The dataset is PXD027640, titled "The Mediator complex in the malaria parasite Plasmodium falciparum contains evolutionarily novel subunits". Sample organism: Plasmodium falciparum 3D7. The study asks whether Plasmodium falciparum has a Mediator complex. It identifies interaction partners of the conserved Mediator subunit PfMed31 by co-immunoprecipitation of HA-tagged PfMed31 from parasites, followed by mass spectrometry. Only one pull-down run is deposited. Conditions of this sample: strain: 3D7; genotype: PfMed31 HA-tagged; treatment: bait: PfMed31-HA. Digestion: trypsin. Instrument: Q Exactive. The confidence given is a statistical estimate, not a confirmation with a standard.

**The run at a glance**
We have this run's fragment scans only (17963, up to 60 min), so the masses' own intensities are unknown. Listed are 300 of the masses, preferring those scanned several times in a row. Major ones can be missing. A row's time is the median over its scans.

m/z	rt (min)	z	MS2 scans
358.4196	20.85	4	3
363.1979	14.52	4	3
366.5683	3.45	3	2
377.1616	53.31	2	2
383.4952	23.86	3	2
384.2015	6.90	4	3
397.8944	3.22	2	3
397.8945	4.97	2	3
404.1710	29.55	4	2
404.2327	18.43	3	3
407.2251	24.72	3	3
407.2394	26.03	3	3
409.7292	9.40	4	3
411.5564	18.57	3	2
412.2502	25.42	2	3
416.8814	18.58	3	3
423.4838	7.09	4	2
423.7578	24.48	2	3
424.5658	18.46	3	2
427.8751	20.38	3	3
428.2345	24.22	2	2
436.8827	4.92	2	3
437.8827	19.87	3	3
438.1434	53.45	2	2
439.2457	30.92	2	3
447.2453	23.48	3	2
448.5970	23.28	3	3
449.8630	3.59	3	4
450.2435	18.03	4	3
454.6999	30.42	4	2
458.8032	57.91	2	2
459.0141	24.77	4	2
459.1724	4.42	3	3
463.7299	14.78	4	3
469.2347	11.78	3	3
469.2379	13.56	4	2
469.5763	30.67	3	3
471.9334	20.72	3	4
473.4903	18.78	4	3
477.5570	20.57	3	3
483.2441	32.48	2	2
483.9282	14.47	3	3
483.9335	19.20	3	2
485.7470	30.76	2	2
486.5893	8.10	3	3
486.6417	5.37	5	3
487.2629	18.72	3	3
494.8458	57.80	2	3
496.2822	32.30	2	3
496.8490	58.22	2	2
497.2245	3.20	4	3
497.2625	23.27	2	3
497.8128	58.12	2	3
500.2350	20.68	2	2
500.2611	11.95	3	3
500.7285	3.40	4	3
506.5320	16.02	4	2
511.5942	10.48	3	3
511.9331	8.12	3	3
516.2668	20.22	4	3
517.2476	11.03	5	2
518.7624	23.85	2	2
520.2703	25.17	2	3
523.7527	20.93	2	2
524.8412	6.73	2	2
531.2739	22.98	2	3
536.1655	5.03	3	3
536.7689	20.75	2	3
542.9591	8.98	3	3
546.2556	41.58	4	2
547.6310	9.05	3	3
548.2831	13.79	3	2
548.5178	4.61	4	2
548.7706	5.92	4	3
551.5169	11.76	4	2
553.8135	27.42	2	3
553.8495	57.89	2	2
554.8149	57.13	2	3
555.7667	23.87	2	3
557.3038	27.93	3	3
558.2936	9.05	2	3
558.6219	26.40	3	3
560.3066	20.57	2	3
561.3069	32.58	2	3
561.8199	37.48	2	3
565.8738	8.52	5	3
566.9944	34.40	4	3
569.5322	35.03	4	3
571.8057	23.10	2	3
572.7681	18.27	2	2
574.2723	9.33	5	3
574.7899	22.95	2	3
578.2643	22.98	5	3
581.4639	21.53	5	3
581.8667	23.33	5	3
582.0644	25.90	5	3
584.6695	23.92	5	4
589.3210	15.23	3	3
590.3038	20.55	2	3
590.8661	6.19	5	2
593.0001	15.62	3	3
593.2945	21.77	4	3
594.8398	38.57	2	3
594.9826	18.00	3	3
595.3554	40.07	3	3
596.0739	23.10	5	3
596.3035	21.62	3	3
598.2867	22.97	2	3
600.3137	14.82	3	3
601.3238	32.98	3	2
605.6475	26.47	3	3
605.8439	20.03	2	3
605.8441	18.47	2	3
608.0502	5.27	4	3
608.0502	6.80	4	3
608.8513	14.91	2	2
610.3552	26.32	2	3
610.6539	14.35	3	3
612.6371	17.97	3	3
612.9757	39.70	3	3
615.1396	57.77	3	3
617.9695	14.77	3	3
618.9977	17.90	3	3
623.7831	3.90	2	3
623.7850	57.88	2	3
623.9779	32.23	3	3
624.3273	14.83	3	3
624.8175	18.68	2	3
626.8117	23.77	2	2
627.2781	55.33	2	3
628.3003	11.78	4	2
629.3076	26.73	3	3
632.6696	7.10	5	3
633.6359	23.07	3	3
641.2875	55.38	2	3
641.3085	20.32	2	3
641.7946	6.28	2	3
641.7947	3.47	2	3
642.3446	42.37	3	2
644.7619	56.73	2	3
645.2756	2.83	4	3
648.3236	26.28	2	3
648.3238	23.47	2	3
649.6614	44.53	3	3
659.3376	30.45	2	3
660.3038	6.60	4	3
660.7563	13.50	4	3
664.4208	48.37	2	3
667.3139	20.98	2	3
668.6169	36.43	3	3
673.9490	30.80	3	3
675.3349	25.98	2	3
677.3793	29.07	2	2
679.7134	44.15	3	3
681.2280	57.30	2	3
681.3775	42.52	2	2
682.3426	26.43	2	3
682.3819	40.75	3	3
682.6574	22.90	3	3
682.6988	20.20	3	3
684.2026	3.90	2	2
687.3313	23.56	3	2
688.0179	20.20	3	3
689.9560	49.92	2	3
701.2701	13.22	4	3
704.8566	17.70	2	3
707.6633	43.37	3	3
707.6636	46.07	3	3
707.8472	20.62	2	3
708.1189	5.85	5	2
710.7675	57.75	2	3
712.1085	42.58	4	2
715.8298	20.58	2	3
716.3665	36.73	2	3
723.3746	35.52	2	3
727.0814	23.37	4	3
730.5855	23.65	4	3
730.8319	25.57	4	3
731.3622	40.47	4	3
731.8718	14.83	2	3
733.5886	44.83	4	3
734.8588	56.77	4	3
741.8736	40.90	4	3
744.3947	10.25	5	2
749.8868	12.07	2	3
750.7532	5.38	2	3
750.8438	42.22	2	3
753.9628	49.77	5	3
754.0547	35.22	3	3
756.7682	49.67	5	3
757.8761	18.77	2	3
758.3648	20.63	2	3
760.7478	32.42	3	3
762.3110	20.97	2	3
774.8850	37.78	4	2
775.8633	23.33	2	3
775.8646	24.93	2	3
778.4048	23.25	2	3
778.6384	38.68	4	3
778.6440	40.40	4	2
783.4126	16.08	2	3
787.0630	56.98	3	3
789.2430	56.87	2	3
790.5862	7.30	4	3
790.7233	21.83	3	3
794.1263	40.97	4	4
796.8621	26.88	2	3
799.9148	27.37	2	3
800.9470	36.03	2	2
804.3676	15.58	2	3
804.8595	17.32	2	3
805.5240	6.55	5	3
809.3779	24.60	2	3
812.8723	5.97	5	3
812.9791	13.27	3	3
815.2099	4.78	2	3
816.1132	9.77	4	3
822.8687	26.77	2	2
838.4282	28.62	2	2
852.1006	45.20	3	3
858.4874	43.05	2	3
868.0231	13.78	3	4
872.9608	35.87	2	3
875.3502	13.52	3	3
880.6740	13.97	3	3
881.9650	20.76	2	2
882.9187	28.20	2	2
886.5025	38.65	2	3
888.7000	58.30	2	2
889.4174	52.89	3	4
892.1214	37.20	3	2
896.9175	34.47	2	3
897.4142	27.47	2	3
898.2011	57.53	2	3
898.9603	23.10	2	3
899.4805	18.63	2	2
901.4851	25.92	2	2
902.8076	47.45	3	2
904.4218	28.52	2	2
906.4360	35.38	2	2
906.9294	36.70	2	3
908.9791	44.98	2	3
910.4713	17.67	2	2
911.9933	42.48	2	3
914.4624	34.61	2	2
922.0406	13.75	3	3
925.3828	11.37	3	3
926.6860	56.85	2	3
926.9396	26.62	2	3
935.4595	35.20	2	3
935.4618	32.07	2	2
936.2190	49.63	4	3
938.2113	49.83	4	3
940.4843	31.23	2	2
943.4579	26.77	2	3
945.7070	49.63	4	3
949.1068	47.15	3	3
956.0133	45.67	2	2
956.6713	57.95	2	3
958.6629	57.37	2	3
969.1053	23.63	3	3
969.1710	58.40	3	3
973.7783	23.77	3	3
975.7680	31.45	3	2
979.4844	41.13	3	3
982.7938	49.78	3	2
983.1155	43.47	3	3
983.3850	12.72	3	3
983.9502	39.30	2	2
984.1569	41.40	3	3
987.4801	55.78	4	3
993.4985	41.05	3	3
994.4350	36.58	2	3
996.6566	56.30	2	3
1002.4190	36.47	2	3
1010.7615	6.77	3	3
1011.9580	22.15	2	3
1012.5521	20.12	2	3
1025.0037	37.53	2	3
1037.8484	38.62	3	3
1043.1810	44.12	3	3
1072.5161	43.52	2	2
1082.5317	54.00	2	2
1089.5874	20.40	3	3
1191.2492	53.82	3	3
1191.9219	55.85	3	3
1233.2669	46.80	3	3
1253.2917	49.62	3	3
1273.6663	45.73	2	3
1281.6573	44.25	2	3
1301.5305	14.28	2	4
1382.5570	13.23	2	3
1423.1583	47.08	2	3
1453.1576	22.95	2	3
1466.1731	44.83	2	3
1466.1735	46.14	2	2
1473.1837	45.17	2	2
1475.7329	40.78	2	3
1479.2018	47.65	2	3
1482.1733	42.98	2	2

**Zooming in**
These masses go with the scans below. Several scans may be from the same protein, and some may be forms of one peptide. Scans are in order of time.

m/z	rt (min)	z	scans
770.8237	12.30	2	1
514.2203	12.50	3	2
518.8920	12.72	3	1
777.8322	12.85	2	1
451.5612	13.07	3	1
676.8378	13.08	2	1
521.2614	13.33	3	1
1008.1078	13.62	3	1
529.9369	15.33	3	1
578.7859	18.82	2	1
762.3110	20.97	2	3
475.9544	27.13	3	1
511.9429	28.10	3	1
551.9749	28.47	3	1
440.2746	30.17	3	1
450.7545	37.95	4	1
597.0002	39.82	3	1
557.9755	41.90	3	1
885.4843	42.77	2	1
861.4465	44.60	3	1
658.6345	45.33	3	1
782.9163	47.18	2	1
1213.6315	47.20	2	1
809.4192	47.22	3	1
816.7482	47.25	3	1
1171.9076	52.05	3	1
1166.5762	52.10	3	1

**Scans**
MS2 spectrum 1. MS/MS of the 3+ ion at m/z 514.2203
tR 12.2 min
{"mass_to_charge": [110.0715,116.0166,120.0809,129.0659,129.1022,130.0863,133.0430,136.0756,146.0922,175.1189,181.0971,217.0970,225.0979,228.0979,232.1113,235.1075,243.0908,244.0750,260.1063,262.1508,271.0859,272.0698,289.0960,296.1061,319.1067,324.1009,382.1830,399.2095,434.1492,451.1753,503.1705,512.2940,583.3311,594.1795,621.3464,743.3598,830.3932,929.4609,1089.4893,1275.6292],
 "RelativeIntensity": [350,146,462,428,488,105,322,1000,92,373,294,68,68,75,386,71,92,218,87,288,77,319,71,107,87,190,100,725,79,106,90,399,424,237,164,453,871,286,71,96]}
Labelled peaks: [(136.0756, "Y immonium"), (830.3932, "y7"), (399.2095, "y3"), (743.3598, "y6"), (583.3311, "y5"), (512.2940, "y4"), (232.1113, "int. C[+57.0215]V-28"), (175.1189, "y1"), (110.0715, "H immonium"), (133.0430, "C(cam) immonium"), (272.0698, "b2-17"), (262.1508, "y2"), (929.4609, "y8"), (594.1795, "b4-18"), (324.1009, "int. C[+57.0215]Y"), (296.1061, "int. C[+57.0215]Y-28"), (382.1830, "y3-17"), (260.1063, "int. C[+57.0215]V"), (319.1067, "int. SC[+57.0215]A"), (434.1492, "b3-18"), (271.0859, "b2-18"), (289.0960, "b2"), (1089.4893, "y9"), (225.0979, "int. HS")]
ID: QC[+57.0215]YC[+57.0215]VSC[+57.0215]AIHSR [firm]

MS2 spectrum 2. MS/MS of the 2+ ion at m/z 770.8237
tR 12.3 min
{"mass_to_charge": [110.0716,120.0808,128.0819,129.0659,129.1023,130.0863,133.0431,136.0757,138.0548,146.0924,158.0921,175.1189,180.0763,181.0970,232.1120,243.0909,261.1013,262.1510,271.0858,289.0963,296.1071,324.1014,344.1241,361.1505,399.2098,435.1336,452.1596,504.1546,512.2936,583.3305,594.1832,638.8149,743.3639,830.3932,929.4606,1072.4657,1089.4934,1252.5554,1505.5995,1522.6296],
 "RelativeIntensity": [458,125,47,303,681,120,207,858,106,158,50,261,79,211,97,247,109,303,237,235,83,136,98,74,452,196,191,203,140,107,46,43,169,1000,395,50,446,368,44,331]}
Same neutral mass as scan 1, in a different charge state and at about the same time. Recurring here: that scan's y2, y3, y4, y5, y6, y7, y8 and y9.
Labelled peaks: [(830.3932, "y7"), (136.0757, "Y immonium"), (110.0716, "H immonium"), (399.2098, "y3"), (1089.4934, "y9"), (929.4606, "y8"), (1252.5554, "y10"), (262.1510, "y2"), (175.1189, "y1"), (271.0858, "b2-18"), (289.0963, "b2"), (133.0431, "C(cam) immonium"), (435.1336, "b3-17"), (452.1596, "b3"), (743.3639, "y6"), (512.2936, "y4"), (324.1014, "int. C[+57.0215]Y"), (261.1013, "a2"), (583.3305, "y5"), (296.1071, "int. C[+57.0215]Y-28"), (1072.4657, "y9-17"), (158.0921, "y1-17"), (594.1832, "b4-18")]
ID: QC[+57.0215]YC[+57.0215]VSC[+57.0215]AIHSR [firm]

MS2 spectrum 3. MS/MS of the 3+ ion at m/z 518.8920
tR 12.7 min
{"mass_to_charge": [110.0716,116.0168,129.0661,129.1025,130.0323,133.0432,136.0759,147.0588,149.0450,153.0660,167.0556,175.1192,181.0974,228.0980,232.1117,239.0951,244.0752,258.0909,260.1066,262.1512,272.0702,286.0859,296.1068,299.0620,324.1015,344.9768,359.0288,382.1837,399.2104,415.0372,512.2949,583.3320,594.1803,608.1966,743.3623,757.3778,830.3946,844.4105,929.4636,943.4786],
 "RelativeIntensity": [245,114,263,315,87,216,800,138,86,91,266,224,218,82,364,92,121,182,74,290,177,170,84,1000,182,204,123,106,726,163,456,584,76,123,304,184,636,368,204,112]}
Labelled peaks: none made
ID: unidentified

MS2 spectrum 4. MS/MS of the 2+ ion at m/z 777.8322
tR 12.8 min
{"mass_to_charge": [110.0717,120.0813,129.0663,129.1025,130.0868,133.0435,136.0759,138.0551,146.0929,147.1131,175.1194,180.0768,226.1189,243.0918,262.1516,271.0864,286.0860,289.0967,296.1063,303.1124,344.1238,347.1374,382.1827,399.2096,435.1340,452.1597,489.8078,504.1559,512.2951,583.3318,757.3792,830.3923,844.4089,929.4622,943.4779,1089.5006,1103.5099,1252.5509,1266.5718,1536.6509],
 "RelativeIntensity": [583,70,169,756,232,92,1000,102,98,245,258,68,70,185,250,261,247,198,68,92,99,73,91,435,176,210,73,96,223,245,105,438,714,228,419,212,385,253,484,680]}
Against scan 1, this peptide measures about 14.01 Da heavier. Shared peaks include that scan's b2, y1, y2, y3, y4 and y5. Moved by the same mass: scan 1's y6 to 757.3792, y7 to 844.4089, y8 to 943.4779, y9 to 1103.5099.
Labelled peaks: [(136.0759, "Y immonium"), (844.4089, "y7"), (110.0717, "H immonium"), (1266.5718, "y10"), (399.2096, "y3"), (943.4779, "y8"), (1103.5099, "y9"), (271.0864, "b2-18"), (175.1194, "y1"), (262.1516, "y2"), (583.3318, "y5"), (512.2951, "y4"), (452.1597, "b3"), (289.0967, "b2"), (435.1340, "b3-17"), (757.3792, "y6"), (133.0435, "C(cam) immonium"), (382.1827, "y3-17"), (347.1374, "int. C[+57.0215]VS")]
ID: QC[+57.0215]YC[+57.0215]VSC[+71.0371]AIHSR [good]

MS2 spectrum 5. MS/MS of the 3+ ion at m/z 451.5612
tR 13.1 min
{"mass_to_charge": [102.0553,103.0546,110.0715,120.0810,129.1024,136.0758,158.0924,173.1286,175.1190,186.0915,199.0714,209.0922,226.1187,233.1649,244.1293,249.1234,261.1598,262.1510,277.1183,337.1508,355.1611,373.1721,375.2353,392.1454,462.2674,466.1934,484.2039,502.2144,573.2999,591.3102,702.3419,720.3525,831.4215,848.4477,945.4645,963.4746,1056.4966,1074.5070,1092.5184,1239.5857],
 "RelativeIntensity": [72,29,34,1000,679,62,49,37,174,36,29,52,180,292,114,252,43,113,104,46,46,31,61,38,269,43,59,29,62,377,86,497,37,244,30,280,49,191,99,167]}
Labelled peaks: [(120.0810, "F immonium"), (720.3525, "y6"), (591.3102, "y5"), (233.1649, "a2"), (963.4746, "y8"), (462.2674, "y4"), (249.1234, "int. FE-28"), (848.4477, "y7"), (1074.5070, "b9-17"), (175.1190, "y1"), (1239.5857, "y10"), (244.1293, "int. DK"), (262.1510, "y2"), (277.1183, "int. FE"), (1092.5184, "y9"), (702.3419, "y6-18"), (102.0553, "E immonium"), (573.2999, "y5-18"), (375.2353, "y3"), (158.0924, "y1-17"), (261.1598, "b2"), (392.1454, "int. FED"), (831.4215, "y7-17"), (373.1721, "b6-17^2+"), (945.4645, "y8-18"), (502.2144, "int. EDKE")]
ID: IFEDKEESLSR [firm]

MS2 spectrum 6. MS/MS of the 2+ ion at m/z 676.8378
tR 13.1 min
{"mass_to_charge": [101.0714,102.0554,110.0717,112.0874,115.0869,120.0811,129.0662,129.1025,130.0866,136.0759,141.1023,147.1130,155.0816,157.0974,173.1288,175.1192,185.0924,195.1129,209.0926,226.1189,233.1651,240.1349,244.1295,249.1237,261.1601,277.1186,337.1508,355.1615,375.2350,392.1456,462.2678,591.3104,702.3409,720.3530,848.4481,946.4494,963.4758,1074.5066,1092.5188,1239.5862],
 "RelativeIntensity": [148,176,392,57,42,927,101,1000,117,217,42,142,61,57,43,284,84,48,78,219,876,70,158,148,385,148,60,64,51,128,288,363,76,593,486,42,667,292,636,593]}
The same neutral mass as scan 5, in a different charge state and at about the same time. The peaks in common include that scan's y3, y4, y5, y6, y7, y8, y9 and y10.
Labelled peaks: [(120.0811, "F immonium"), (233.1651, "a2"), (963.4758, "y8"), (1092.5188, "y9"), (1239.5862, "y10"), (720.3530, "y6"), (848.4481, "y7"), (261.1601, "b2"), (591.3104, "y5"), (1074.5066, "b9-17"), (462.2678, "y4"), (175.1192, "y1"), (102.0554, "E immonium"), (244.1295, "int. DK"), (249.1237, "int. FE-28"), (277.1186, "int. FE"), (392.1456, "int. FED"), (702.3409, "y6-18"), (112.0874, "R-17 immonium"), (375.2350, "y3"), (946.4494, "y8-17")]
ID: IFEDKEESLSR [firm]

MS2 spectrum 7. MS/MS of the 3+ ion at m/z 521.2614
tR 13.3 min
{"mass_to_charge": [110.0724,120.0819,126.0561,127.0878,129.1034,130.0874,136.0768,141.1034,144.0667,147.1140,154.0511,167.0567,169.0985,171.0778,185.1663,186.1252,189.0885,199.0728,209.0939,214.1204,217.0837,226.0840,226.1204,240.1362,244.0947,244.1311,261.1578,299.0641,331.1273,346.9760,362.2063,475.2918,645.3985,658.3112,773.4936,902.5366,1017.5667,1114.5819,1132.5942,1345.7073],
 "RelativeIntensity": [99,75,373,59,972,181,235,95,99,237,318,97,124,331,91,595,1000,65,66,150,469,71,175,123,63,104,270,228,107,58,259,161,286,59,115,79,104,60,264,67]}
Labelled peaks: [(189.0885, "a2"), (129.1034, "y1-18"), (186.1252, "int. KG"), (217.0837, "b2"), (645.3985, "y6"), (261.1578, "y2"), (1132.5942, "y10"), (362.2063, "y3"), (147.1140, "y1"), (130.0874, "y1-17"), (475.2918, "y4"), (214.1204, "int. NV"), (773.4936, "y7"), (331.1273, "b3"), (244.1311, "y2-17"), (1017.5667, "y9"), (902.5366, "y8"), (226.0840, "int. EN-18"), (1345.7073, "y12"), (199.0728, "b2-18"), (244.0947, "int. EN"), (1114.5819, "y10-18")]
ID: SENVDDEKGLLTNK [firm]

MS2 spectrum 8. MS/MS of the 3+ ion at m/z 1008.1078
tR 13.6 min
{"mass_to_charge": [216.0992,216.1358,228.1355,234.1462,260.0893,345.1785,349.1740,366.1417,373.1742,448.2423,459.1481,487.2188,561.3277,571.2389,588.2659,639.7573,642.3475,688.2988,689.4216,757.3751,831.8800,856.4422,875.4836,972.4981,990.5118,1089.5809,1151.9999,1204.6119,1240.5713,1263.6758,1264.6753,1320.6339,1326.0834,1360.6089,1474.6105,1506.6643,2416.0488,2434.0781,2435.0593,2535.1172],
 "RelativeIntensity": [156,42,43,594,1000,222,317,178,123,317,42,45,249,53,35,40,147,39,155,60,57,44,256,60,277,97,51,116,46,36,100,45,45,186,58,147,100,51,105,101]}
Labelled peaks: [(260.0893, "b3"), (234.1462, "y2"), (349.1740, "y3"), (448.2423, "y4"), (990.5118, "y9"), (875.4836, "y8"), (561.3277, "y5"), (345.1785, "a4"), (216.0992, "int. NT"), (689.4216, "y6"), (373.1742, "b4"), (1204.6119, "y11"), (2535.1172, "y23"), (2416.0488, "y22-18"), (1089.5809, "y10"), (972.4981, "y9-18"), (1474.6105, "b14"), (831.8800, "y15^2+"), (571.2389, "b6-17"), (1151.9999, "y21-17^2+"), (2434.0781, "y22"), (487.2188, "b5"), (228.1355, "int. IN"), (459.1481, "int. DNND"), (216.1358, "y2-18"), (588.2659, "b6")]
ID: SGDINTNDDKNNADNNDDVDGEKIVDSK as its M+1 isotope [good]

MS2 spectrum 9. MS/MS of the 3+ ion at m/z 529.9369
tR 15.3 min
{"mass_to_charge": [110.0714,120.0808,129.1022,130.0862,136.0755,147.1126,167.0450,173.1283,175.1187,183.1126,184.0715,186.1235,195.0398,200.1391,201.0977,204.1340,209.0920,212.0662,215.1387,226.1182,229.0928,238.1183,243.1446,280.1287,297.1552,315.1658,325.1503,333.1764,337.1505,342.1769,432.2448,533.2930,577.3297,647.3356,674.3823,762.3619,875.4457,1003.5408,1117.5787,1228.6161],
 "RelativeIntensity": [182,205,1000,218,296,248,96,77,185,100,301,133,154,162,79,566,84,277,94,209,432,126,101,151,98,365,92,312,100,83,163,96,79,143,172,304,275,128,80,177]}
Labelled peaks: [(129.1022, "y1-18"), (204.1340, "y2"), (229.0928, "b2"), (315.1658, "y3-18"), (333.1764, "y3"), (762.3619, "y7"), (212.0662, "b2-17"), (875.4457, "y8"), (147.1126, "y1"), (130.0862, "y1-17"), (1228.6161, "y11-18"), (432.2448, "y4"), (647.3356, "y6"), (186.1235, "y2-18"), (1003.5408, "y9"), (243.1446, "int. NK"), (533.2930, "y5"), (325.1503, "b3-17"), (342.1769, "b3"), (1117.5787, "y10"), (201.0977, "a2")]
ID: NNIENKLDNTVEGK [firm]

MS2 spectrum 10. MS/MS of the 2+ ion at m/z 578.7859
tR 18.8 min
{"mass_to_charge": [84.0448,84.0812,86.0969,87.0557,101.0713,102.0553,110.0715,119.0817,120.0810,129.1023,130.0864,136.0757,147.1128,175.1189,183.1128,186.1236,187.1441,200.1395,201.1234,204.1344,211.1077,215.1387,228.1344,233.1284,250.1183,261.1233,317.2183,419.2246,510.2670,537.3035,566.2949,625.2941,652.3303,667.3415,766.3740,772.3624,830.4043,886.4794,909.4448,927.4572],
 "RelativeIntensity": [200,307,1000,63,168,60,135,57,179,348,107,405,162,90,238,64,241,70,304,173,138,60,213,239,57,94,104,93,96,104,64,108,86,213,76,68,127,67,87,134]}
Labelled peaks: [(86.0969, "L/I immonium"), (136.0757, "Y immonium"), (129.1023, "y1-18"), (84.0812, "K-17 immonium"), (228.1344, "b2"), (204.1344, "y2"), (147.1128, "y1"), (211.1077, "b2-17"), (130.0864, "y1-17"), (537.3035, "y5"), (317.2183, "y3"), (652.3303, "y6"), (766.3740, "y7"), (200.1395, "a2"), (186.1236, "y2-18"), (87.0557, "N immonium")]
ID: LNYNN[+0.9840]GYLGK [firm]

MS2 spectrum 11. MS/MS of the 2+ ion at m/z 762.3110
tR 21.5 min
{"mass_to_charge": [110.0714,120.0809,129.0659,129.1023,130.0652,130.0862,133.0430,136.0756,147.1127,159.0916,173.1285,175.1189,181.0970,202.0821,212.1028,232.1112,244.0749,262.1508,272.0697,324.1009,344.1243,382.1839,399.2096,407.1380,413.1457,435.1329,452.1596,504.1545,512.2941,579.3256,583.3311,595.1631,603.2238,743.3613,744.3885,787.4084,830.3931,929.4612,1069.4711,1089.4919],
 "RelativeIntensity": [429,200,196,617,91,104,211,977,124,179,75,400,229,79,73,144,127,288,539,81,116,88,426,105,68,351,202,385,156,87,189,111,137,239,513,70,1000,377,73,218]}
Relative to scan 2, the neutral mass is about 17.03 Da lighter. The peaks in common include that scan's y2, y3, y4, y5, y6, y7, y8 and y9. Shifted by that mass: scan 2's b2 to 272.0697, b3 to 435.1329.
Labelled peaks: [(830.3931, "y7"), (136.0756, "Y immonium"), (272.0697, "b2"), (110.0714, "H immonium"), (399.2096, "y3"), (175.1189, "y1"), (929.4612, "y8"), (435.1329, "b3"), (262.1508, "y2"), (743.3613, "y6"), (1089.4919, "y9"), (133.0430, "C(cam) immonium"), (583.3311, "y5"), (512.2941, "y4"), (244.0749, "a2"), (595.1631, "b4"), (407.1380, "a3"), (382.1839, "y3-17"), (324.1009, "int. C[+57.0215]Y")]
ID: [-17.0265]-QC[+57.0215]YC[+57.0215]VSC[+57.0215]AIHSR [firm]

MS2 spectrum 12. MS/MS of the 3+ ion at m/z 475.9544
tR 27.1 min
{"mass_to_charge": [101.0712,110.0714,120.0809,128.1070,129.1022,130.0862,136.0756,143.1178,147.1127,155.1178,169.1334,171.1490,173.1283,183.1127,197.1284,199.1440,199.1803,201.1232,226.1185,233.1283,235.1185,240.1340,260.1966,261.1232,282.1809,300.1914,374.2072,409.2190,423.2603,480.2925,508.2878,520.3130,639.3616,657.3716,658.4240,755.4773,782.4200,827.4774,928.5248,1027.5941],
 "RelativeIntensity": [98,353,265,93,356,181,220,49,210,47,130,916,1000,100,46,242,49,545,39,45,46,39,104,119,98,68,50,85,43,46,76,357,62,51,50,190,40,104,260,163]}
Labelled peaks: [(173.1283, "int. VT-28"), (171.1490, "a2"), (201.1232, "int. VT"), (520.3130, "y4"), (129.1022, "y1-18"), (110.0714, "H immonium"), (928.5248, "y8"), (199.1440, "b2"), (136.0756, "Y immonium"), (147.1127, "y1"), (130.0862, "y1-17"), (1027.5941, "y9"), (261.1232, "int. PY"), (260.1966, "y2"), (827.4774, "y7"), (183.1127, "int. VT-18"), (282.1809, "b3-18"), (409.2190, "int. TGLH"), (300.1914, "b3"), (657.3716, "y5"), (374.2072, "int. PYI"), (235.1185, "int. HP"), (233.1283, "int. PY-28"), (423.2603, "y3")]
ID: VVTVVTGLHPYIK [firm]

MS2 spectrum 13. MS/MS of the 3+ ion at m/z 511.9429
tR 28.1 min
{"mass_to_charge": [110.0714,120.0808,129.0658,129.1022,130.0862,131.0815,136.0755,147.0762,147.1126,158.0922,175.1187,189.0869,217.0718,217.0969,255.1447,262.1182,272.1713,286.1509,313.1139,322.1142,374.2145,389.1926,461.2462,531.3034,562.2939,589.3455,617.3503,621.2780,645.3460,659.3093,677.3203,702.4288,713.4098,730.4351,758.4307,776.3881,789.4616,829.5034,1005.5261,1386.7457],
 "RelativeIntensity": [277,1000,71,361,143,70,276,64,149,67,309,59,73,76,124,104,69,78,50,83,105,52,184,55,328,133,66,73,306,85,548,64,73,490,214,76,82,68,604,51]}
Labelled peaks: [(120.0808, "F immonium"), (677.3203, "y6"), (730.4351, "a6"), (562.2939, "y5"), (175.1187, "y1"), (645.3460, "b5"), (758.4307, "b6"), (461.2462, "y4"), (374.2145, "y3"), (262.1182, "b2"), (659.3093, "y6-18"), (286.1509, "y2-17"), (776.3881, "y7"), (158.0922, "y1-17"), (617.3503, "a5"), (189.0869, "int. TS"), (531.3034, "b4"), (1386.7457, "y12")]
ID: FNIRNIVDTSAQR [firm]

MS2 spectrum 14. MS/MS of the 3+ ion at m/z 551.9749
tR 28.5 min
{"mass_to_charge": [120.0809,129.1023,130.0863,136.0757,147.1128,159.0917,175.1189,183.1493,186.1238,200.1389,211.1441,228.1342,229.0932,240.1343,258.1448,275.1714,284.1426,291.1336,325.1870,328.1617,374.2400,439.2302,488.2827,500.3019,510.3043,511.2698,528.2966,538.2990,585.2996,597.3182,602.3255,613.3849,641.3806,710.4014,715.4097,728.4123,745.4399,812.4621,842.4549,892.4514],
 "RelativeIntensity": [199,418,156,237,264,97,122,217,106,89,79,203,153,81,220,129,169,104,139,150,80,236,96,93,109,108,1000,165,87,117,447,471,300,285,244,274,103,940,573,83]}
Labelled peaks: none made
ID: unknown

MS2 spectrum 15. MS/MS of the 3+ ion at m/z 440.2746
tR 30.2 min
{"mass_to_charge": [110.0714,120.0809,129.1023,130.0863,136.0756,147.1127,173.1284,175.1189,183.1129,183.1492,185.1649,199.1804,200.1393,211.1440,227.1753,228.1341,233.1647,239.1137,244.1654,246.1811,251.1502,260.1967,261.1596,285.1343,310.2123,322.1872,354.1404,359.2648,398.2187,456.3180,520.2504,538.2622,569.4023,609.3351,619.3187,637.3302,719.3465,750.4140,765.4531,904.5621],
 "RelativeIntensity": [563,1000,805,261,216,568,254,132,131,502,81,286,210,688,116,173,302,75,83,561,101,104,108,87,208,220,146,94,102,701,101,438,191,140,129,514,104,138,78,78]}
Labelled peaks: [(129.1023, "y1-18"), (456.3180, "y4"), (211.1440, "int. LP"), (147.1127, "y1"), (110.0714, "H immonium"), (246.1811, "y2"), (637.3302, "b6"), (183.1492, "int. LP-28"), (538.2622, "b5"), (199.1804, "int. IL-28"), (130.0863, "y1-17"), (322.1872, "b3"), (310.2123, "int. PIV"), (569.4023, "y5"), (354.1404, "int. HTD"), (609.3351, "a6"), (750.4140, "b7"), (619.3187, "b6-18"), (227.1753, "int. IL"), (520.2504, "b5-18"), (251.1502, "int. LH"), (359.2648, "y3"), (239.1137, "int. HT")]
ID: ALHTDVILPIVK [firm]

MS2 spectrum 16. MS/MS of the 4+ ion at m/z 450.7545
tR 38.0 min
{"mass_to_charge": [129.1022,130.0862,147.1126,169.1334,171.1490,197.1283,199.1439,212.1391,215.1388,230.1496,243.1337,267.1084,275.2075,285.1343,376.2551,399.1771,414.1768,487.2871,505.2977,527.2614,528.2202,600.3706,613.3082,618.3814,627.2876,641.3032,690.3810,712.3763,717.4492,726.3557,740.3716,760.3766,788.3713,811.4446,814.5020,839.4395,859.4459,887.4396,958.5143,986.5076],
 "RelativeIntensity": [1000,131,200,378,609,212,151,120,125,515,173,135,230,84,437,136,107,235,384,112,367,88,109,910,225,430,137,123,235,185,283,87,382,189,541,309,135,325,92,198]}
Labelled peaks: [(129.1022, "y1-18"), (618.3814, "y5"), (171.1490, "a2"), (814.5020, "y7"), (230.1496, "int. TK"), (376.2551, "y3"), (505.2977, "y4"), (169.1334, "int. PV-28"), (528.2202, "int. NFHE"), (839.4395, "b7"), (487.2871, "y4-18"), (717.4492, "y6"), (275.2075, "y2"), (197.1283, "int. PV"), (147.1126, "y1"), (986.5076, "b8"), (811.4446, "a7"), (726.3557, "b6"), (243.1337, "int. EL"), (199.1439, "b2"), (399.1771, "int. NFH"), (267.1084, "int. HE"), (130.0862, "y1-17"), (215.1388, "int. EL-28"), (212.1391, "int. TK-18"), (527.2614, "int. FHEL"), (414.1768, "int. FHE"), (958.5143, "a8"), (600.3706, "y5-18"), (285.1343, "int. FH")]
ID: VVNFHELFPVLETKK [firm]

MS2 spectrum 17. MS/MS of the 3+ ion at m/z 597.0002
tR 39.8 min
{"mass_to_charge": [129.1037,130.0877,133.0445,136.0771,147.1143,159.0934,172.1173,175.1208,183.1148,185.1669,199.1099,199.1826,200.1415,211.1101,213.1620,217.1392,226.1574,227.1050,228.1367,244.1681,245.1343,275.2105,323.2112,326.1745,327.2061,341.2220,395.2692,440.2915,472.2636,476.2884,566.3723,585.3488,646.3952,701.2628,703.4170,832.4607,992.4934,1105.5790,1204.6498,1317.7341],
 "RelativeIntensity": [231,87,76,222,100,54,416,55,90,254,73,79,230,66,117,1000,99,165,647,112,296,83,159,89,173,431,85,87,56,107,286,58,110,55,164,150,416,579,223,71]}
Labelled peaks: [(217.1392, "a2"), (228.1367, "int. LN"), (1105.5790, "y9"), (341.2220, "int. LLN"), (992.4934, "y8"), (245.1343, "b2"), (185.1669, "int. LV-28"), (129.1037, "y1-18"), (200.1415, "int. LN-28"), (1204.6498, "y10"), (327.2061, "int. NLV"), (703.4170, "y6"), (832.4607, "y7"), (213.1620, "int. LV"), (147.1143, "y1"), (130.0877, "y1-17"), (440.2915, "int. LNLV"), (275.2105, "y2"), (133.0445, "C(cam) immonium"), (1317.7341, "y11"), (585.3488, "b5"), (472.2636, "b4")]
ID: MLLNLVLC[+57.0215]ESNNLKK [good]

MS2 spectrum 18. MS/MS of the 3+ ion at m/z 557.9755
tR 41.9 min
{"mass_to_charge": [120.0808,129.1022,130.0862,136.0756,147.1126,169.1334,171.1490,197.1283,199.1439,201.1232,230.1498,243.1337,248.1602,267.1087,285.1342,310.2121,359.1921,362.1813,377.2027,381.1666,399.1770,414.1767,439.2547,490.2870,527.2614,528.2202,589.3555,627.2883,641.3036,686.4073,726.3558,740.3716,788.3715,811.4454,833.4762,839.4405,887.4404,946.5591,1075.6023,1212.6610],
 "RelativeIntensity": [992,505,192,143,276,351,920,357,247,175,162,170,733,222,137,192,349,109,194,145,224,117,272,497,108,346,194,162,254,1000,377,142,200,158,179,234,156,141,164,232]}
Relative to scan 16, the neutral mass is about 128.08 Da lighter. Shared peaks include scan 16's b2, b6, b7 and y1. Shifted by that mass: that scan's y5 to 490.2870 (y4 here), y6 to 589.3555 (y5 here), y7 to 686.4073 (y6 here).
Labelled peaks: [(686.4073, "y6"), (120.0808, "F immonium"), (171.1490, "a2"), (248.1602, "y2"), (129.1022, "y1-18"), (490.2870, "y4"), (726.3558, "b6"), (197.1283, "int. PV"), (169.1334, "int. PV-28"), (359.1921, "y3-18"), (528.2202, "int. NFHE"), (147.1126, "y1"), (439.2547, "int. PVLE"), (199.1439, "b2"), (839.4405, "b7"), (1212.6610, "y10"), (399.1770, "int. NFH"), (267.1087, "int. HE"), (377.2027, "y3"), (589.3555, "y5"), (130.0862, "y1-17"), (310.2121, "int. PVL"), (833.4762, "y7"), (243.1337, "int. EL"), (1075.6023, "y9"), (230.1498, "y2-18"), (811.4454, "a7"), (946.5591, "y8"), (285.1342, "int. FH"), (414.1767, "int. FHE"), (527.2614, "int. FHEL")]
ID: VVNFHELFPVLETK [firm]

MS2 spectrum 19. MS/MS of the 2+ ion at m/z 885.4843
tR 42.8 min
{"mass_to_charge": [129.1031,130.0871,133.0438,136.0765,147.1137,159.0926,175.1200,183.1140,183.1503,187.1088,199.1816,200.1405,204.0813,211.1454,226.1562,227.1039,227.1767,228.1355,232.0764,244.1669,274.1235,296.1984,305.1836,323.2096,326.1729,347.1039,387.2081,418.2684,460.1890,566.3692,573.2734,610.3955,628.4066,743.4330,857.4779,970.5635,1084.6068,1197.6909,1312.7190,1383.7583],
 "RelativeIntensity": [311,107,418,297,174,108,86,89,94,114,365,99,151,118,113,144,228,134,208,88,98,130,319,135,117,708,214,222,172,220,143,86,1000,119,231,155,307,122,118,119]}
Labelled peaks: [(628.4066, "y6"), (347.1039, "int. C[+57.0215]AD"), (133.0438, "C(cam) immonium"), (199.1816, "a2"), (305.1836, "y3"), (129.1031, "y1-18"), (1084.6068, "y10"), (857.4779, "y8"), (227.1767, "b2"), (418.2684, "y4"), (387.2081, "b3"), (232.0764, "int. C[+57.0215]A"), (147.1137, "y1"), (460.1890, "int. LC[+57.0215]AD"), (970.5635, "y9"), (204.0813, "int. C[+57.0215]A-28"), (573.2734, "b5"), (228.1355, "int. IN"), (1197.6909, "y11"), (1383.7583, "y13"), (743.4330, "y7"), (1312.7190, "y12"), (211.1454, "int. PL"), (326.1729, "int. DPL"), (130.0871, "y1-17"), (200.1405, "int. IN-28"), (274.1235, "int. LC[+57.0215]"), (183.1503, "int. PL-28"), (610.3955, "y6-18")]
ID: LLC[+57.0215]ADINLNDPLLGTK [good]

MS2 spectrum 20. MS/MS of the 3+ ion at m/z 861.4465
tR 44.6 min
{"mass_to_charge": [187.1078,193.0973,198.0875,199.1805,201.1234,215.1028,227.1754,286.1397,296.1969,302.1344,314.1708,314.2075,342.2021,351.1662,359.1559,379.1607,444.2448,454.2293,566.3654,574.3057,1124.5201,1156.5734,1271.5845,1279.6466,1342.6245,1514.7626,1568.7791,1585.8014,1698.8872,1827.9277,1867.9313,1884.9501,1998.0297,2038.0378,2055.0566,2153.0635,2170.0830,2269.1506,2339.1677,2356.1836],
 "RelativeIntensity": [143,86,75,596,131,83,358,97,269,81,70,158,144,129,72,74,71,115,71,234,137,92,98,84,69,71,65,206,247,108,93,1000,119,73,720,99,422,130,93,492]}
Labelled peaks: [(1884.9501, "y17"), (2055.0566, "y19"), (199.1805, "a2"), (2356.1836, "y22"), (2170.0830, "y20"), (227.1754, "b2"), (296.1969, "b3-18"), (1698.8872, "y15"), (574.3057, "y4"), (1585.8014, "y14"), (314.2075, "b3"), (187.1078, "int. SV"), (201.1234, "int. LS"), (2269.1506, "y21"), (1998.0297, "y18"), (1827.9277, "y16"), (2153.0635, "y20-17"), (286.1397, "int. DGI"), (2339.1677, "y22-17"), (1867.9313, "y17-17"), (1156.5734, "y10-17"), (1279.6466, "b13-17"), (215.1028, "int. VD"), (302.1344, "int. SVD"), (2038.0378, "y19-17"), (359.1559, "int. SVDG"), (1514.7626, "y13"), (314.1708, "int. EIA"), (1568.7791, "y14-17")]
ID: ILSVDGIGEIANNLSALNVDENRR [good]
Probable co-eluting peptide: ASGYAFSSSWMNWVK (2+, m/z 860.89): b4 379.1607, y9 1124.5201, y10 1271.5845, y11 1342.6245

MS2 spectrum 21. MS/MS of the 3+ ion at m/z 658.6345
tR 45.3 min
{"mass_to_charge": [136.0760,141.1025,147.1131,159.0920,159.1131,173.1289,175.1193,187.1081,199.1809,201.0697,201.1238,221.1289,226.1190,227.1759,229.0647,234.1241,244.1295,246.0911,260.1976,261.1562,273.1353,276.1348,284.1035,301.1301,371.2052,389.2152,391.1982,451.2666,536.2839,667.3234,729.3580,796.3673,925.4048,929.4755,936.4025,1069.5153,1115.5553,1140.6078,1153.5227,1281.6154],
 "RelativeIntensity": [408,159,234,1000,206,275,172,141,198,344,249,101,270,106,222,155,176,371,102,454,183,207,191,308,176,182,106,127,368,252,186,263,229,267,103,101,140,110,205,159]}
Labelled peaks: [(159.0920, "W immonium"), (261.1562, "y2"), (246.0911, "b2"), (536.2839, "y4"), (301.1301, "int. NW"), (796.3673, "y6"), (667.3234, "y5"), (147.1131, "y1"), (925.4048, "y7"), (229.0647, "b2-17"), (276.1348, "int. FQ"), (1153.5227, "y9"), (273.1353, "int. NW-28"), (389.2152, "y3"), (371.2052, "y3-18"), (244.1295, "y2-17"), (1281.6154, "y10"), (391.1982, "int. FKD"), (936.4025, "b7")]
ID: MNWNFKDIEEMFQNK [firm]

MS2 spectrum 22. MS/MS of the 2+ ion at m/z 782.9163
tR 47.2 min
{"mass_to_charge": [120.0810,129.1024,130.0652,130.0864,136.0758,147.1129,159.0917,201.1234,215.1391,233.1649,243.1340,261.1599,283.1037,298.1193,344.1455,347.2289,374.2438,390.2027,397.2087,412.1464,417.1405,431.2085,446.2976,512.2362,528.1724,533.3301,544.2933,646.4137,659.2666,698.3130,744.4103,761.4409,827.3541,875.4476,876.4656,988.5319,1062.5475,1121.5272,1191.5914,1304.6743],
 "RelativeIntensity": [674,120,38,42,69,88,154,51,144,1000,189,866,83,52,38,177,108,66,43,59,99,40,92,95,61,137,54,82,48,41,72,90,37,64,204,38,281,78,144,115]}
Labelled peaks: [(233.1649, "a2"), (261.1599, "b2"), (120.0810, "F immonium"), (1062.5475, "y9"), (876.4656, "y8"), (243.1340, "int. LE"), (347.2289, "y3"), (159.0917, "W immonium"), (1191.5914, "y10"), (215.1391, "int. LE-28"), (533.3301, "y5"), (129.1024, "y1-18"), (1304.6743, "y11"), (374.2438, "b3"), (417.1405, "int. WDD"), (446.2976, "y4"), (761.4409, "y7"), (147.1129, "y1"), (646.4137, "y6"), (744.4103, "y7-17"), (390.2027, "int. FLE"), (201.1234, "int. LS"), (130.0864, "y1-17"), (344.1455, "int. DDL")]
ID: LFLEWDDLSVISK [firm]

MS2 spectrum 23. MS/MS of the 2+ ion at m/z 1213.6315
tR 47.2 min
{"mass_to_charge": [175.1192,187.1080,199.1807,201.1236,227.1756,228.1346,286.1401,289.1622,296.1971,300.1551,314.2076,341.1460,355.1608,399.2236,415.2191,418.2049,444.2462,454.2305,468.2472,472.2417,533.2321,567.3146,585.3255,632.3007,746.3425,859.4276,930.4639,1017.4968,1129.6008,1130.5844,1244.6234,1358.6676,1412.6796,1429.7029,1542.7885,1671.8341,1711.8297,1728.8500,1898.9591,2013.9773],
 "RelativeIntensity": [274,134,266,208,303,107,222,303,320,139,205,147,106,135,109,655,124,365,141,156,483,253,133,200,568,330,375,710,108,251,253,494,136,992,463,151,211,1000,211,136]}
Relative to scan 20, the neutral mass is about 156.07 Da lighter. Shared peaks include scan 20's b2 and b3. Shifted by that mass: that scan's y13 to 1358.6676 (y12 here), y14 to 1429.7029 (y13 here), y15 to 1542.7885 (y14 here), y16 to 1671.8341 (y15 here), y17 to 1728.8500 (y16 here).
Labelled peaks: [(1728.8500, "y16"), (1429.7029, "y13"), (1017.4968, "y9"), (418.2049, "y3"), (746.3425, "y6"), (1358.6676, "y12"), (533.2321, "y4"), (1542.7885, "y14"), (930.4639, "y8"), (859.4276, "y7"), (296.1971, "b3-18"), (227.1756, "b2"), (289.1622, "y2"), (175.1192, "y1"), (199.1807, "a2"), (1244.6234, "y11"), (567.3146, "b6-18"), (1130.5844, "y10"), (286.1401, "int. DGI"), (1711.8297, "y16-17"), (1898.9591, "y18"), (201.1236, "int. LS"), (314.2076, "b3"), (632.3007, "y5"), (1671.8341, "y15"), (300.1551, "int. IGE"), (2013.9773, "y19"), (1412.6796, "y13-17"), (187.1080, "int. SV"), (585.3255, "b6"), (415.2191, "int. LSVD"), (228.1346, "int. NL")]
ID: ILSVDGIGEIANNLSALNVDENR [firm]

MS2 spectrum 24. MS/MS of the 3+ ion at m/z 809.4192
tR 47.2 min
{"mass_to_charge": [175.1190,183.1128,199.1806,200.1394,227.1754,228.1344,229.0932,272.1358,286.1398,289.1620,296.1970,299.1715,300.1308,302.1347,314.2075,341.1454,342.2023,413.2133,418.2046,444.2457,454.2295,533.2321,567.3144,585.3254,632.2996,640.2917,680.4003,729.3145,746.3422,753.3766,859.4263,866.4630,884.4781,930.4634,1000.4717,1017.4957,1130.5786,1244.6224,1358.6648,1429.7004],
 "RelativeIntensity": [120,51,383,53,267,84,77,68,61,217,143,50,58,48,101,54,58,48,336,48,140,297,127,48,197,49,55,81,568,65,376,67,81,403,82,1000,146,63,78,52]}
Same neutral mass as scan 23, at another charge and at about the same time. Recurring here: scan 23's y6, y7, y8, y9, y10, y11, y12 and y13.
Labelled peaks: [(1017.4957, "y9"), (746.3422, "y6"), (930.4634, "y8"), (199.1806, "a2"), (859.4263, "y7"), (418.2046, "y3"), (533.2321, "y4"), (227.1754, "b2"), (289.1620, "y2"), (632.2996, "y5"), (1130.5786, "y10"), (296.1970, "b3-18"), (567.3144, "b6-18"), (175.1190, "y1"), (314.2075, "b3"), (228.1344, "int. NL"), (1000.4717, "y9-17"), (884.4781, "b9"), (729.3145, "y6-17"), (1358.6648, "y12"), (229.0932, "int. NN"), (272.1358, "y2-17"), (866.4630, "b9-18"), (1244.6224, "y11"), (286.1398, "int. DGI"), (300.1308, "int. ANN"), (680.4003, "b7-18"), (200.1394, "int. NL-28"), (1429.7004, "y13"), (299.1715, "int. IAN"), (302.1347, "int. SVD"), (413.2133, "int. IANN"), (585.3254, "b6")]
ID: ILSVDGIGEIANNLSALNVDENR [firm]

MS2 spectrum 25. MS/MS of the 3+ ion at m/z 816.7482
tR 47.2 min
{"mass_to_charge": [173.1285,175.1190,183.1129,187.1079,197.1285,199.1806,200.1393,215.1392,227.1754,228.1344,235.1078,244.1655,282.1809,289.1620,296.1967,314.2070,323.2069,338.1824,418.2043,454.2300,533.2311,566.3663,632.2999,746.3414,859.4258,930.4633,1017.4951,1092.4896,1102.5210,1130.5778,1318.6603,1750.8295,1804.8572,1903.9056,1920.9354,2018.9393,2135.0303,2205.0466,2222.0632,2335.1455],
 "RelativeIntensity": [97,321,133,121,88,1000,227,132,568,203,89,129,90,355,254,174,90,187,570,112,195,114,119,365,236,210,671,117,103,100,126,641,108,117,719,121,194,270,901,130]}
Compared with scan 23, this peptide measures about 21.97 Da heavier. Recurring here: that scan's y3, y4, y5, y6, y7, y8, y9 and y10. Shifted by that mass: that scan's y16 to 1750.8295, y18 to 1920.9354.
Labelled peaks: [(199.1806, "a2"), (2222.0632, "y21"), (1920.9354, "y18"), (1017.4951, "y9"), (1750.8295, "y16"), (418.2043, "y3"), (227.1754, "b2"), (746.3414, "y6"), (289.1620, "y2"), (175.1190, "y1"), (2205.0466, "y21-17"), (296.1967, "b3-18"), (859.4258, "y7"), (200.1393, "int. NL-28"), (930.4633, "y8"), (228.1344, "int. NL"), (533.2311, "y4"), (2135.0303, "y20"), (314.2070, "b3"), (2335.1455, "y22"), (1318.6603, "b13"), (187.1079, "int. SV"), (2018.9393, "y19-17"), (632.2999, "y5"), (1903.9056, "y18-17"), (1102.5210, "y21-18^2+"), (1130.5778, "y10")]
ID: ILSVDGIGEIANNLSALNVDENR and a sodium ion in place of a proton (+21.982 Da), position not fixed by the fragments [good]

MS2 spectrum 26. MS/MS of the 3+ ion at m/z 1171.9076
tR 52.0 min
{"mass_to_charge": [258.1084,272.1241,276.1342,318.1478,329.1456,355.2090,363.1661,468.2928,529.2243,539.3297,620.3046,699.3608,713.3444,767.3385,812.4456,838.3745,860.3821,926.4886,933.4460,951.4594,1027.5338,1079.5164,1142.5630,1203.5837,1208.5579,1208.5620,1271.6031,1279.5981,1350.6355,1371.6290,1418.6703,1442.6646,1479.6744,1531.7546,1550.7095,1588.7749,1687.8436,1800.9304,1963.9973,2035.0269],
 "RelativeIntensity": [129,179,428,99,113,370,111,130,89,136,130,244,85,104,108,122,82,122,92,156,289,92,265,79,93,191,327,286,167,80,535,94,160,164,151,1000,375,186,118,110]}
Labelled peaks: [(1588.7749, "y14"), (1418.6703, "y12"), (276.1342, "b2"), (1687.8436, "y15"), (355.2090, "y3"), (1271.6031, "y11"), (1027.5338, "y9"), (1279.5981, "b12"), (1142.5630, "y10"), (699.3608, "y6"), (1208.5620, "b11"), (1800.9304, "y16"), (272.1241, "int. EAA"), (1350.6355, "b13"), (1531.7546, "y13"), (1479.6744, "b14"), (951.4594, "b9"), (1550.7095, "b15"), (539.3297, "y5"), (620.3046, "b6"), (468.2928, "y4"), (258.1084, "int. QE"), (838.3745, "b8"), (926.4886, "y8"), (1963.9973, "y17"), (329.1456, "int. QEA"), (363.1661, "b3"), (2035.0269, "y18"), (812.4456, "y7"), (767.3385, "b7"), (318.1478, "int. AVM[+15.9949]"), (933.4460, "b9-18"), (1079.5164, "b10")]
ID: FQSSAVM[+15.9949]ALQEAAEAYLVGLFEDTNLC[+57.0215]AIHAK [firm]

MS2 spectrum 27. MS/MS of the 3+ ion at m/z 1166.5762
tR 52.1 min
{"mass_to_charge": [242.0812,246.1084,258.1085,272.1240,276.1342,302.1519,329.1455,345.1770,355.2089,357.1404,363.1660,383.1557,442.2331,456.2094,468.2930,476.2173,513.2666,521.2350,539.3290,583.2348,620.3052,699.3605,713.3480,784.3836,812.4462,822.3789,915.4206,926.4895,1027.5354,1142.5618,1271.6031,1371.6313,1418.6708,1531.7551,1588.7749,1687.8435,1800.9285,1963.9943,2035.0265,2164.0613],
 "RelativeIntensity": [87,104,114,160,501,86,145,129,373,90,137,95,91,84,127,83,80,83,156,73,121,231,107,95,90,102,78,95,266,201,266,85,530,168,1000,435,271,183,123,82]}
Against scan 26, the neutral mass is about 15.99 Da lighter. The peaks in common include that scan's y11, y12, y13, y14, y15, y16, y17 and y18. Shifted by that mass: that scan's b8 to 822.3789.
Labelled peaks: [(1588.7749, "y14"), (1418.6708, "y12"), (276.1342, "b2"), (1687.8435, "y15"), (355.2089, "y3"), (1800.9285, "y16"), (1027.5354, "y9"), (1271.6031, "y11"), (699.3605, "y6"), (1142.5618, "y10"), (1963.9943, "y17"), (1531.7551, "y13"), (272.1240, "int. EAA"), (539.3290, "y5"), (329.1455, "int. QEA"), (363.1660, "b3"), (345.1770, "int. SSAV"), (468.2930, "y4"), (2035.0265, "y18"), (620.3052, "b6"), (258.1085, "int. QE"), (246.1084, "int. SSA"), (822.3789, "b8"), (926.4895, "y8"), (812.4462, "y7"), (302.1519, "int. AVM"), (521.2350, "b5"), (2164.0613, "y19")]
ID: FQSSAVMALQEAAEAYLVGLFEDTNLC[+57.0215]AIHAK [firm]

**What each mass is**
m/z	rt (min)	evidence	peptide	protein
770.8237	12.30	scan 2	QC[+57.0215]YC[+57.0215]VSC[+57.0215]AIHSR	40S ribosomal protein S26 (O96258)
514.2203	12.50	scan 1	QC[+57.0215]YC[+57.0215]VSC[+57.0215]AIHSR	40S ribosomal protein S26 (O96258)
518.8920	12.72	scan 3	not assigned	-
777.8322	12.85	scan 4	QC[+57.0215]YC[+57.0215]VSC[+71.0371]AIHSR	40S ribosomal protein S26 (O96258)
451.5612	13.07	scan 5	IFEDKEESLSR	Uncharacterized protein (Q8I4U7)
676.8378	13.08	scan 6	IFEDKEESLSR	Uncharacterized protein (Q8I4U7)
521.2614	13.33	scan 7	SENVDDEKGLLTNK	Uncharacterized protein (Q8I4U7)
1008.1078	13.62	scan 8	SGDINTNDDKNNADNNDDVDGEKIVDSK as its M+1 isotope	Uncharacterized protein (Q8I4U7)
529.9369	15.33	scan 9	NNIENKLDNTVEGK	Uncharacterized protein (Q8I4U7)
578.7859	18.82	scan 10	LNYNN[+0.9840]GYLGK	Uncharacterized protein (Q8I4U7)
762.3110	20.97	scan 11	[-17.0265]-QC[+57.0215]YC[+57.0215]VSC[+57.0215]AIHSR	40S ribosomal protein S26 (O96258)
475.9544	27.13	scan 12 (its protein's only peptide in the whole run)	VVTVVTGLHPYIK	Translation initiation factor SUI1, putative (Q8IAX2) (rests on one peptide)
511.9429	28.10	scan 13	FNIRNIVDTSAQR	40S ribosomal protein S26 (O96258)
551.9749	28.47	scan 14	not assigned	-
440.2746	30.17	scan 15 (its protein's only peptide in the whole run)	ALHTDVILPIVK	RNA helicase (Q8I5A4) (rests on one peptide)
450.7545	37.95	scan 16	VVNFHELFPVLETKK	Uncharacterized protein (Q8I4U7)
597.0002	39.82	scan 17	MLLNLVLC[+57.0215]ESNNLKK	Uncharacterized protein (Q8I4U7)
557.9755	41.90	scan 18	VVNFHELFPVLETK	Uncharacterized protein (Q8I4U7)
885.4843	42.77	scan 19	LLC[+57.0215]ADINLNDPLLGTK	Uncharacterized protein (Q8I4U7)
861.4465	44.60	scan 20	ILSVDGIGEIANNLSALNVDENRR	Uncharacterized protein (Q8I4U7)
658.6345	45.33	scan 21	MNWNFKDIEEMFQNK	Uncharacterized protein (Q8I4U7)
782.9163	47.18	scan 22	LFLEWDDLSVISK	Uncharacterized protein (Q8I4U7)
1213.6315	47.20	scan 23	ILSVDGIGEIANNLSALNVDENR	Uncharacterized protein (Q8I4U7)
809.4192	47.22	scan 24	ILSVDGIGEIANNLSALNVDENR	Uncharacterized protein (Q8I4U7)
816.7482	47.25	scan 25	ILSVDGIGEIANNLSALNVDENR + a sodium ion in place of a proton (+21.982 Da) (site open)	Uncharacterized protein (Q8I4U7)
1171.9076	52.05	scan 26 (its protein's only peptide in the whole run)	FQSSAVM[+15.9949]ALQEAAEAYLVGLFEDTNLC[+57.0215]AIHAK	Histone H3 (C6KSV0) (rests on one peptide)
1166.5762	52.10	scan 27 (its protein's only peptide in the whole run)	FQSSAVMALQEAAEAYLVGLFEDTNLC[+57.0215]AIHAK	Histone H3 (C6KSV0) (rests on one peptide)

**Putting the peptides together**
- Scans 1, 2, 4, 11 and 13: 2 peptides of 40S ribosomal protein S26 (PF3D7_0217800, O96258). These scans cover residues 39-51 and 71-82 of its 107 residues.
- Scans 5, 6, 7, 8, 9, 10, 16, 17, 18, 19, 20, 21, 22, 23, 24 and 25: 13 peptides of Uncharacterized protein (PF3D7_1248700, Q8I4U7). These scans cover residues 661-675, 710-735, 888-929, 941-967, 973-987, 994-1003, 1087-1102 and 1283-1306 of its 1989 residues.